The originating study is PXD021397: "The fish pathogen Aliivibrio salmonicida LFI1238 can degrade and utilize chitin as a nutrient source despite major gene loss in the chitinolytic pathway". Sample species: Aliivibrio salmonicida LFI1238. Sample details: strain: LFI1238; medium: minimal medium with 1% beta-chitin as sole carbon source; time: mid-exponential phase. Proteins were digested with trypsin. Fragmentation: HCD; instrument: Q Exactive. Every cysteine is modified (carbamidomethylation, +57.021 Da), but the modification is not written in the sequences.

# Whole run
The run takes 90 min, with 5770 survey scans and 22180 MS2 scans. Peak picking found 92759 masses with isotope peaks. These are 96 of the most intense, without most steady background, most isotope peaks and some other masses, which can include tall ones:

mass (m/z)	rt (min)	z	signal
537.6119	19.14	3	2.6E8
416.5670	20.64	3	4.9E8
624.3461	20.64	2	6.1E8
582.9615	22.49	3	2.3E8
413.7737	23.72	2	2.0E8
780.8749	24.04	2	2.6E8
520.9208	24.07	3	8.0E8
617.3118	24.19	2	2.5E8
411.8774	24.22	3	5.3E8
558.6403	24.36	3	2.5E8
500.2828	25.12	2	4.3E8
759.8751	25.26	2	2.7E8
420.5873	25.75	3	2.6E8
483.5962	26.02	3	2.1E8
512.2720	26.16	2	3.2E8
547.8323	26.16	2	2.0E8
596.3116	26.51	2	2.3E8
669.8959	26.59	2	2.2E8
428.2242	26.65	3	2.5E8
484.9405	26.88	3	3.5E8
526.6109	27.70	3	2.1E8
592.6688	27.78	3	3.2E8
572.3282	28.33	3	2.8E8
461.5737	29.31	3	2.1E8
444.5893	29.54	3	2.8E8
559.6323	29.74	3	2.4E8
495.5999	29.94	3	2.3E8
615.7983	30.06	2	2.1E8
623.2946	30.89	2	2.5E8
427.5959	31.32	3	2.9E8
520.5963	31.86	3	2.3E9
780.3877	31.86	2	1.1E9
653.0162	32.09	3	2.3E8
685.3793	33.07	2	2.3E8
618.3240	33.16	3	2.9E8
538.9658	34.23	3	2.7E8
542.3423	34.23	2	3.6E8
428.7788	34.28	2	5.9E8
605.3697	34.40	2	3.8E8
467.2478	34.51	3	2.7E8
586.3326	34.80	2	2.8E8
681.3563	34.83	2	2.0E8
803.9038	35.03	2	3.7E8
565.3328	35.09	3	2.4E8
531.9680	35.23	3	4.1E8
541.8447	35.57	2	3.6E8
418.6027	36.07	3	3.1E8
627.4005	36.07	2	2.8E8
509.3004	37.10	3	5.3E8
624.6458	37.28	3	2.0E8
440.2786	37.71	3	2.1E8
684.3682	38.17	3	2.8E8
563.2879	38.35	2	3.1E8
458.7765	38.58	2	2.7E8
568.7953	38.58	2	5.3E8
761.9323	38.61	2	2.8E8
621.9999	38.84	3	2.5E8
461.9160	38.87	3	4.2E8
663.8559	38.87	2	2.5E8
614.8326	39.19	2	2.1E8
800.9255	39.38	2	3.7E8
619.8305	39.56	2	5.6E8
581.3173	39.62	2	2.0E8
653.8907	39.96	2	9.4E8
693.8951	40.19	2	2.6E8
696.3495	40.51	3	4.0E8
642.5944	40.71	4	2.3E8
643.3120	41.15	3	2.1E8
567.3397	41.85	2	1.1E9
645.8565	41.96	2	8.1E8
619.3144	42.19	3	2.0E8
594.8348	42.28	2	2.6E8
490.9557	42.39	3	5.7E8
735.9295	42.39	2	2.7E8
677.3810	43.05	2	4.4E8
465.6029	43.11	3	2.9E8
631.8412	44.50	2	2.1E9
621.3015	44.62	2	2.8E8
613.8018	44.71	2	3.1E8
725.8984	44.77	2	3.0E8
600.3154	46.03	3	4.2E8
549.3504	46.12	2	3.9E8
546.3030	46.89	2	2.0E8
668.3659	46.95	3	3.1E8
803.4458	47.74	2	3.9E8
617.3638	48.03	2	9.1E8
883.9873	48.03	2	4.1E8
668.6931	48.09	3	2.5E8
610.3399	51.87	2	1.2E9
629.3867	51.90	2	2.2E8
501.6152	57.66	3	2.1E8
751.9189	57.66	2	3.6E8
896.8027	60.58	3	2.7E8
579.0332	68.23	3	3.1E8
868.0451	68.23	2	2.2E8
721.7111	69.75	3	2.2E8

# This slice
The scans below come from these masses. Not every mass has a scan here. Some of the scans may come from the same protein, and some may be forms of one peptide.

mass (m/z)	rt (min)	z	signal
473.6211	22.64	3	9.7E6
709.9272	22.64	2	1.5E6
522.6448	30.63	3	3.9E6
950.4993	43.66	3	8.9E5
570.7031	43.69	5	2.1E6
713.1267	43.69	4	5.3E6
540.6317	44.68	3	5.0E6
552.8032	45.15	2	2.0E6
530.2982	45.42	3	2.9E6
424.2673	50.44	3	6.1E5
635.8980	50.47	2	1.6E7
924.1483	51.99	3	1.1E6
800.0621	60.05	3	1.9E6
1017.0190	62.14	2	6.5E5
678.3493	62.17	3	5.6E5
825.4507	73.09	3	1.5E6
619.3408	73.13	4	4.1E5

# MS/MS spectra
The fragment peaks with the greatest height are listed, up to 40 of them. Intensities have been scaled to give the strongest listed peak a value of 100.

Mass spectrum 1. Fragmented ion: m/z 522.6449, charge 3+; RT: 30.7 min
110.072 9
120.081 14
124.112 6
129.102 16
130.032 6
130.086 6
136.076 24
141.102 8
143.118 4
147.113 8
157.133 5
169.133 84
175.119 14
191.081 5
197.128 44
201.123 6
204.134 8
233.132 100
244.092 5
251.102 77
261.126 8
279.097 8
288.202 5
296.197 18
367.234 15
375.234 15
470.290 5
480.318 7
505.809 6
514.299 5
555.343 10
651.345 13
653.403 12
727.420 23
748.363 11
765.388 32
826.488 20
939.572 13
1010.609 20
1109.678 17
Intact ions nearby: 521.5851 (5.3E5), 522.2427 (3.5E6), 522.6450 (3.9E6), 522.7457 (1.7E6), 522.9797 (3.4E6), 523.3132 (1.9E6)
Match: M[Oxidation]IPVVALVGRPNVGK
Confidence: 99%
From: GTPase Der (der, B6EGZ1)
Annotated peaks:
- y1, 147.113
- y2, 204.134
- y5, 514.299
- y7, 727.420
- y8, 826.488
- y9, 939.572
- y9++, 470.290
- y10, 1010.609
- y10++, 505.809
- y11, 1109.678
- y11++, 555.343
- y13++, 653.403
- b2, 261.126
- y1-H2O, 129.102
- y1-NH3, 130.086
- b2-CH4SO, 197.128
- a2, 233.132
- PVV internal, 296.197
- PVVA internal, 367.234
- PVVAL internal, 480.318

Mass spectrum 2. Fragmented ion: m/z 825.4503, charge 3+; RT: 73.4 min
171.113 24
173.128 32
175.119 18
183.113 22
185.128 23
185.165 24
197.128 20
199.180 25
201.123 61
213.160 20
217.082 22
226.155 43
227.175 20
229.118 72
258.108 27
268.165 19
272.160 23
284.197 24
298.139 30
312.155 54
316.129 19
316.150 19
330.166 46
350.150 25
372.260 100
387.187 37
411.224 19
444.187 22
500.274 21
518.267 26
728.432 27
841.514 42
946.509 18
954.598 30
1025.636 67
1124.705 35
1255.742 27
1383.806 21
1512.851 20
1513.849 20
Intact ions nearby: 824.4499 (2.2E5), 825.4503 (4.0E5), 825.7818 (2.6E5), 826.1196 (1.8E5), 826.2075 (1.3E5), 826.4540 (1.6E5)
Match: IDTVALYWEQMVAILENIPKK
Confidence: 99%
From: Cytosol non-specific dipeptidase (VSAL_I0973, B6EIE7)
Annotated peaks:
- y3, 372.260
- y6, 728.432
- y7, 841.514
- y8, 954.598
- y9, 1025.636
- y10, 1124.705
- y11, 1255.742
- y12, 1383.806
- y13, 1512.851
- b2, 229.118
- b3, 330.166
- b5, 500.274
- b3-H2O, 312.155
- b4-H2O, 411.224
- a2, 201.123
- VA internal, 171.113
- AL internal, 185.128
- IL-CO internal, 199.180
- DT internal, 217.082
- PK internal, 226.155
- IL internal, 227.175
- EQ internal, 258.108
- TVA internal, 272.160
- VAL internal, 284.197
- DTV-H2O internal, 298.139
- WE internal, 316.129
- DTV internal, 316.150
- YW internal, 350.150
- DTVA internal, 387.187
- WEQ internal, 444.187
- y13 isotope, 1513.849

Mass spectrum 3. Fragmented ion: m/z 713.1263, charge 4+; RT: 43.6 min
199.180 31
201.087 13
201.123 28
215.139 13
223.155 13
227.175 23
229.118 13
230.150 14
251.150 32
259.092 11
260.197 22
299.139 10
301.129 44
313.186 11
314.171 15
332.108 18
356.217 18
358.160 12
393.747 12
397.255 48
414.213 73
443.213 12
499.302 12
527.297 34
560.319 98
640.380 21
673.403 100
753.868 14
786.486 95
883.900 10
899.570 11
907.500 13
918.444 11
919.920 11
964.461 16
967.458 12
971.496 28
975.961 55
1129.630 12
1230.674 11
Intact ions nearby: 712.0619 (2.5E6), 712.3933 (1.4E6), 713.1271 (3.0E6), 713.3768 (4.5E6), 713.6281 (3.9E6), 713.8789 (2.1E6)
Match: LAEETKYEGKIEDLTDDILIYHLK
Confidence: 99%
From: Protein YihD (VSAL_I0047, B6ENZ7)
Annotated peaks:
- y2, 260.197
- y3, 397.255
- y4, 560.319
- y5, 673.403
- y6, 786.486
- y6++, 393.747
- y7, 899.570
- y9, 1129.630
- y10, 1230.674
- b3, 314.171
- b4, 443.213
- b8, 964.461
- b13++, 753.868
- b16++, 918.444
- b17++, 975.961
- IL-CO internal, 199.180
- AE internal, 201.087
- DL-CO internal, 201.123
- LT internal, 215.139
- HL-CO internal, 223.155
- IL internal, 227.175
- DL internal, 229.118
- TK internal, 230.150
- HL internal, 251.150
- EE internal, 259.092
- YH internal, 301.129
- TDD internal, 332.108
- IED internal, 358.160
- IYH internal, 414.213
- LIYH internal, 527.297

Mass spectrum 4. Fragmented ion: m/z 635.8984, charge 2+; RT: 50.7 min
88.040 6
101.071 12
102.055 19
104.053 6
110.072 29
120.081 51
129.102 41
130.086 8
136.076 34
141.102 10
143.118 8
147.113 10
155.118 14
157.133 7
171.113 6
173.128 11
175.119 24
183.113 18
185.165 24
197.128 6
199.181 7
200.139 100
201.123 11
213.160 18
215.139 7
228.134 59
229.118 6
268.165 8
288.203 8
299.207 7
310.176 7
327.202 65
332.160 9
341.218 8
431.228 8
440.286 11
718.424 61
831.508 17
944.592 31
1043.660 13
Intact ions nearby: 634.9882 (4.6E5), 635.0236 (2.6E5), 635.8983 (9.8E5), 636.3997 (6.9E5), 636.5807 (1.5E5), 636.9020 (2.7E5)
Match: NLVLIPYAVIR
Confidence: 99%
From: Peptidase E (pepE, B6ESN9)
Annotated peaks:
- y1, 175.119
- y2, 288.203
- y6, 718.424
- y7, 831.508
- y8, 944.592
- y9, 1043.660
- b2, 228.134
- b3, 327.202
- b4, 440.286
- b3-NH3, 310.176
- a2, 200.139
- a3, 299.207
- AV-CO internal, 143.118
- AV internal, 171.113
- LV-CO internal, 185.165
- LV internal, 213.160
- PYA internal, 332.160
- PYAV internal, 431.228
- Imm-Y, 136.076

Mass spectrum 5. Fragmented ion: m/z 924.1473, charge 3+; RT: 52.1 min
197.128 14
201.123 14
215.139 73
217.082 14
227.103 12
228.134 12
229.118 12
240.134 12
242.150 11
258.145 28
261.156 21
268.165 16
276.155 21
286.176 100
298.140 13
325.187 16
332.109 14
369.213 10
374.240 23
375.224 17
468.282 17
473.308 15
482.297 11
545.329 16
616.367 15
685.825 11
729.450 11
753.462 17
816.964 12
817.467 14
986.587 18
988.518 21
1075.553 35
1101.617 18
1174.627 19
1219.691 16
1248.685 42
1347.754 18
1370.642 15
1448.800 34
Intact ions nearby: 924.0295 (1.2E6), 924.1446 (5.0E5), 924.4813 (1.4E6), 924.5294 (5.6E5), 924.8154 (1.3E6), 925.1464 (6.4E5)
Match: SEDPVKTIQEADGILVSGGNTWVLNK
Confidence: 90%
From: Peptidase E (pepE, B6ESN9)
Annotated peaks:
- y2, 261.156
- y3, 374.240
- y4, 473.308
- y9, 988.518
- y10, 1075.553
- y11, 1174.627
- b2, 217.082
- b3, 332.109
- b13, 1370.642
- b13++, 685.825
Apparently also in the isolation window: TLAITVFDKELAGLVEK (2+, m/z 924.03): b2 215.139, y2 276.155, b3 286.176, y3 375.224, y5 545.329, y6 616.367, y7 729.450, y9 986.587, y10 1101.617, y11 1248.685, y12 1347.754, y13 1448.800

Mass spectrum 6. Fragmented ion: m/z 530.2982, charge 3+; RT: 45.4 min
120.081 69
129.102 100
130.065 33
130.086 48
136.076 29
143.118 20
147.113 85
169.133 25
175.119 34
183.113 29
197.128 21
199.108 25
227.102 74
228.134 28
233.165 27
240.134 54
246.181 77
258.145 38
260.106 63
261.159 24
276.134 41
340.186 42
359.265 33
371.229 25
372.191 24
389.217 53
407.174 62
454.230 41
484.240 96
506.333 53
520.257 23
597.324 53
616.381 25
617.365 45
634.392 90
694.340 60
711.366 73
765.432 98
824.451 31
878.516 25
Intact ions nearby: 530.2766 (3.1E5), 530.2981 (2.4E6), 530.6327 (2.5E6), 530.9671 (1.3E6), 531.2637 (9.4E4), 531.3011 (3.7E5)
Match: KEPELNLMQFIVK
Confidence: 99%
From: Protein YihD (VSAL_I0047, B6ENZ7)
Annotated peaks:
- y1, 147.113
- y2, 246.181
- y3, 359.265
- y4, 506.333
- y5, 634.392
- y6, 765.432
- y7, 878.516
- b2, 258.145
- b4, 484.240
- b5, 597.324
- b6, 711.366
- b7, 824.451
- y1-H2O, 129.102
- y1-NH3, 130.086
- y5-NH3, 617.365
- b2-H2O, 240.134
- b6-NH3, 694.340
- EP-CO internal, 199.108
- EP internal, 227.102
- LN internal, 228.134
- FI-CO internal, 233.165
- MQ internal, 260.106
- FI internal, 261.159
- QF internal, 276.134
- PEL internal, 340.186
- QFI internal, 389.217
- MQF internal, 407.174
- PELN internal, 454.230
- LMQF internal, 520.257
- Imm-F, 120.081

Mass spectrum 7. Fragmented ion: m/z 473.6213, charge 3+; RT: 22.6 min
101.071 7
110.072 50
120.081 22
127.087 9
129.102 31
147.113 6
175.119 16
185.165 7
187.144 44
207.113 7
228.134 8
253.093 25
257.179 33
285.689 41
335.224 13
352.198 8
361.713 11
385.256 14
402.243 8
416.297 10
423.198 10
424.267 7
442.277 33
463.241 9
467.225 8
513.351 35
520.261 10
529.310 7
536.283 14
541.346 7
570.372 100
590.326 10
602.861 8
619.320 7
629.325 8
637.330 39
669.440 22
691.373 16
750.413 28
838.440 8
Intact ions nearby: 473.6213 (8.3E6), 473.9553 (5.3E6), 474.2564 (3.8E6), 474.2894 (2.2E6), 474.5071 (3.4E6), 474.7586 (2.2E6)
Match: TLHDLGLVGPIRK
Confidence: 99%
From: Peptidase E (pepE, B6ESN9)
Annotated peaks:
- y1, 147.113
- y3, 416.297
- y4, 513.351
- y4++, 257.179
- y5, 570.372
- y5++, 285.689
- y6, 669.440
- y6++, 335.224
- y11++, 602.861
- y11+++, 402.243
- b3, 352.198
- b4, 467.225
- b6, 637.330
- b7, 750.413
- y1-H2O, 129.102
- b6-H2O, 619.320
- a2, 187.144
- HD internal, 253.093
- HDLG internal, 423.198
- GPIR internal, 424.267
- Imm-H, 110.072
Apparently also in the isolation window: LNKGDTILNSFTGKTER (4+, m/z 474.26): y1 175.119, b2 228.134, y5 590.326, b6 629.325, y6 691.373, y7 838.440

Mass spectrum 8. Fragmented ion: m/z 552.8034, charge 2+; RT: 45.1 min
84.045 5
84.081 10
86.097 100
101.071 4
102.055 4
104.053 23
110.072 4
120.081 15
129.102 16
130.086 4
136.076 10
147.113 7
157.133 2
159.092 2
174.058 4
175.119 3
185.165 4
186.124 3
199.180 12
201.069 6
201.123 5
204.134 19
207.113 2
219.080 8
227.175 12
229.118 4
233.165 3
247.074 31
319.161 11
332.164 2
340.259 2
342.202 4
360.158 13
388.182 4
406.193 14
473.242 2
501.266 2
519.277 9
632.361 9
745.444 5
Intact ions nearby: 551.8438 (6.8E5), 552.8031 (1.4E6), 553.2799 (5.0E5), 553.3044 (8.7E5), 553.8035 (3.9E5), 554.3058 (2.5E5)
Match: MDILLLSN[Deamidated]GK
Confidence: 99%
From: Peptidase E (pepE, B6ESN9)
Annotated peaks:
- y1, 147.113
- y2, 204.134
- y3, 319.161
- y4, 406.193
- y5, 519.277
- y6, 632.361
- y7, 745.444
- b2, 247.074
- b3, 360.158
- b4, 473.242
- y1-H2O, 129.102
- y1-NH3, 130.086
- y2-H2O, 186.124
- y4-H2O, 388.182
- y5-H2O, 501.266
- a2, 219.080
- a3, 332.164
- IL-CO internal, 199.180
- LS internal, 201.123
- IL internal, 227.175
- DI internal, 229.118
- ILL internal, 340.259
- DIL internal, 342.202
- Imm-K-NH3, 84.081
- Imm-L/I, 86.097
- Imm-M, 104.053

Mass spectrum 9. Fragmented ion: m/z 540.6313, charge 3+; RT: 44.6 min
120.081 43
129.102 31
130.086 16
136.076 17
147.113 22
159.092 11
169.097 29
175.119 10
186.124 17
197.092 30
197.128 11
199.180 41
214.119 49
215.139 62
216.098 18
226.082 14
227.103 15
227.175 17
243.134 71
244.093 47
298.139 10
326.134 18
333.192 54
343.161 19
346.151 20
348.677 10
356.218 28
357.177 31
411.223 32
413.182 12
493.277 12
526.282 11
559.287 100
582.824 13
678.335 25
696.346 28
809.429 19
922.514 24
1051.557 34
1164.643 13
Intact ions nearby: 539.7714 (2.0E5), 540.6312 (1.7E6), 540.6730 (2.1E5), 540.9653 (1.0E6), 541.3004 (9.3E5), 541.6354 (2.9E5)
Match: VNELIELIHPEWK
Confidence: 99%
From: Protein YihD (VSAL_I0047, B6ENZ7)
Annotated peaks:
- y1, 147.113
- y2, 333.192
- y4, 559.287
- y5, 696.346
- y5++, 348.677
- y6, 809.429
- y7, 922.514
- y8, 1051.557
- y8++, 526.282
- y9, 1164.643
- y9++, 582.824
- b2, 214.119
- b3, 343.161
- y1-H2O, 129.102
- y1-NH3, 130.086
- y5-H2O, 678.335
- b2-NH3, 197.092
- b3-NH3, 326.134
- a2, 186.124
- LI-CO internal, 199.180
- EL-CO internal, 215.139
- NE-CO internal, 216.098
- NE-H2O internal, 226.082
- PE internal, 227.103
- LI internal, 227.175
- EL internal, 243.134
- NE internal, 244.093
- ELI internal, 356.218
- NEL internal, 357.177
- PEW internal, 413.182
- ELIH internal, 493.277
- Imm-W, 159.092

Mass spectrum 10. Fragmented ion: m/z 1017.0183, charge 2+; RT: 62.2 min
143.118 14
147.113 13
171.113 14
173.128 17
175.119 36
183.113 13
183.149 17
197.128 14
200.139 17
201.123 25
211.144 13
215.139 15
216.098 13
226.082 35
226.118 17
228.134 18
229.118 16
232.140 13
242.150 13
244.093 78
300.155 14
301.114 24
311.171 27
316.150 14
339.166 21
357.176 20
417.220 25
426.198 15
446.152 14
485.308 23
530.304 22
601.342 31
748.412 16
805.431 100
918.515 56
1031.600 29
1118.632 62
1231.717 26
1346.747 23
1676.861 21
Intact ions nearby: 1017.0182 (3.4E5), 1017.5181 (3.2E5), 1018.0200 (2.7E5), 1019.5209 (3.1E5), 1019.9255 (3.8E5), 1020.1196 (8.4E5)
Match: ENISDQDLSLLGFALNAGR
Confidence: 99%
From: GTPase Der (der, B6EGZ1)
Annotated peaks:
- y1, 175.119
- y2, 232.140
- y4, 417.220
- y5, 530.304
- y6, 601.342
- y7, 748.412
- y8, 805.431
- y9, 918.515
- y10, 1031.600
- y11, 1118.632
- y12, 1231.717
- y13, 1346.747
- y16, 1676.861
- b2, 244.093
- b3, 357.176
- b2-H2O, 226.082
- b3-H2O, 339.166
- b4-H2O, 426.198
- a2, 216.098
- LG-CO internal, 143.118
- LG internal, 171.113
- IS-CO internal, 173.128
- IS-H2O internal, 183.113
- NI-CO internal, 200.139
- IS internal, 201.123
- NI internal, 228.134
- DL internal, 229.118
- ISD internal, 316.150
- SDQD internal, 446.152

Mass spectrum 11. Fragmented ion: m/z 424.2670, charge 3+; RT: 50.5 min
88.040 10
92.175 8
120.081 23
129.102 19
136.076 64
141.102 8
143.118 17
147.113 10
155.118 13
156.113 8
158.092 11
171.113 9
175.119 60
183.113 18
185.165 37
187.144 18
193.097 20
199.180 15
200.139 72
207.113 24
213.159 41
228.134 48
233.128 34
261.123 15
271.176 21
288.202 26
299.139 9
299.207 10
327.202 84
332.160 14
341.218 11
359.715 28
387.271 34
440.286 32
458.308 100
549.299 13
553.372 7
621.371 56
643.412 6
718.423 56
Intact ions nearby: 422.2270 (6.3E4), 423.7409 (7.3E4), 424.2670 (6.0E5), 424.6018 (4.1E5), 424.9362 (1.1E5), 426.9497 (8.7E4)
Same neutral mass as scan 4, in a different charge state and at about the same time. The peaks in common include that scan's b2, b3, b4, y1, y2 and y6.
Match: NLVLIPYAVIR
Confidence: 99%
From: Peptidase E (pepE, B6ESN9)
Annotated peaks:
- y1, 175.119
- y2, 288.202
- y3, 387.271
- y4, 458.308
- y5, 621.371
- y6, 718.423
- y6++, 359.715
- b2, 228.134
- b3, 327.202
- b4, 440.286
- b5, 553.372
- y1-NH3, 158.092
- y2-NH3, 271.176
- a2, 200.139
- a3, 299.207
- AV-CO internal, 143.118
- AV internal, 171.113
- LV-CO internal, 185.165
- LV internal, 213.159
- PY-CO internal, 233.128
- PY internal, 261.123
- PYA internal, 332.160
- Imm-Y, 136.076

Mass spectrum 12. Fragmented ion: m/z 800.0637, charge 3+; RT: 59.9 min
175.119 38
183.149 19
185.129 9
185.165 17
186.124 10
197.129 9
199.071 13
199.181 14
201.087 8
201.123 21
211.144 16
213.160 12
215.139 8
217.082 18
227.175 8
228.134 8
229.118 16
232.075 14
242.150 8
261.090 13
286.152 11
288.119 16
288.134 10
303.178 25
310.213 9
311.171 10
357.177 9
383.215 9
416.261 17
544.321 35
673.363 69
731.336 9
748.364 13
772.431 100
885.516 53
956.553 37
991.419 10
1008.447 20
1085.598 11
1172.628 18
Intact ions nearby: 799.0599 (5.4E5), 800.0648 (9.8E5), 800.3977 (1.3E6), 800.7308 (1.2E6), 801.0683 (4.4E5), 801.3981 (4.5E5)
Match: ISGNNYVMEFASEAIVEQIQR
Confidence: 99%
From: Peptidase E (pepE, B6ESN9)
Annotated peaks:
- y1, 175.119
- y2, 303.178
- y3, 416.261
- y4, 544.321
- y5, 673.363
- y6, 772.431
- y7, 885.516
- y8, 956.553
- y9, 1085.598
- y10, 1172.628
- b2, 201.123
- b7, 748.364
- b9, 1008.447
- y2-NH3, 286.152
- b7-NH3, 731.336
- b9-NH3, 991.419
- AI internal, 185.129
- IV-CO internal, 185.165
- SE-H2O internal, 199.071
- EA internal, 201.087
- IV internal, 213.160
- SE internal, 217.082
- VE internal, 229.118
- QI internal, 242.150
- ME internal, 261.090
- ASE internal, 288.119
- VEQ internal, 357.177

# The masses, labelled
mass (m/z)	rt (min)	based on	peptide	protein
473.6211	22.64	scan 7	TLHDLGLVGPIRK	pepE
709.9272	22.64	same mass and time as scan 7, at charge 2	TLHDLGLVGPIRK	pepE
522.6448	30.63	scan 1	M[Oxidation]IPVVALVGRPNVGK	der
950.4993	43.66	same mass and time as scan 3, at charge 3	LAEETKYEGKIEDLTDDILIYHLK	Protein YihD (B6ENZ7)
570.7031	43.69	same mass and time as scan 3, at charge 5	LAEETKYEGKIEDLTDDILIYHLK	Protein YihD (B6ENZ7)
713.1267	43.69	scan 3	LAEETKYEGKIEDLTDDILIYHLK	Protein YihD (B6ENZ7)
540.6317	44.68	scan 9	VNELIELIHPEWK	Protein YihD (B6ENZ7)
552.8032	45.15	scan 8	MDILLLSN[Deamidated]GK	pepE
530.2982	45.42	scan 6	KEPELNLMQFIVK	Protein YihD (B6ENZ7)
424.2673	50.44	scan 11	NLVLIPYAVIR	pepE
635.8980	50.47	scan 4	NLVLIPYAVIR	pepE
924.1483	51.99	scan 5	SEDPVKTIQEADGILVSGGNTWVLNK	pepE
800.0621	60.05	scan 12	ISGNNYVMEFASEAIVEQIQR	pepE
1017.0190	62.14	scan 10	ENISDQDLSLLGFALNAGR	der
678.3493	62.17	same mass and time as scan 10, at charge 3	ENISDQDLSLLGFALNAGR	der
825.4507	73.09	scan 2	IDTVALYWEQMVAILENIPKK	Cytosol non-specific dipeptidase (B6EIE7)
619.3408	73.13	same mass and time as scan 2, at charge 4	IDTVALYWEQMVAILENIPKK	Cytosol non-specific dipeptidase (B6EIE7)

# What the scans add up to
- Scans 1 and 10: 2 peptides of GTPase Der (der, B6EGZ1). These scans cover residues 1-15 and 304-322 of its 500 residues.
- Scans 3, 6 and 9: 3 peptides of Protein YihD (VSAL_I0047, B6ENZ7). These scans cover residues 6-55 of its 87 residues.
- Scans 4, 5, 7, 8, 11 and 12: 5 peptides of Peptidase E (pepE, B6ESN9). These scans cover residues 1-31, 36-46 and 75-113 of its 245 residues.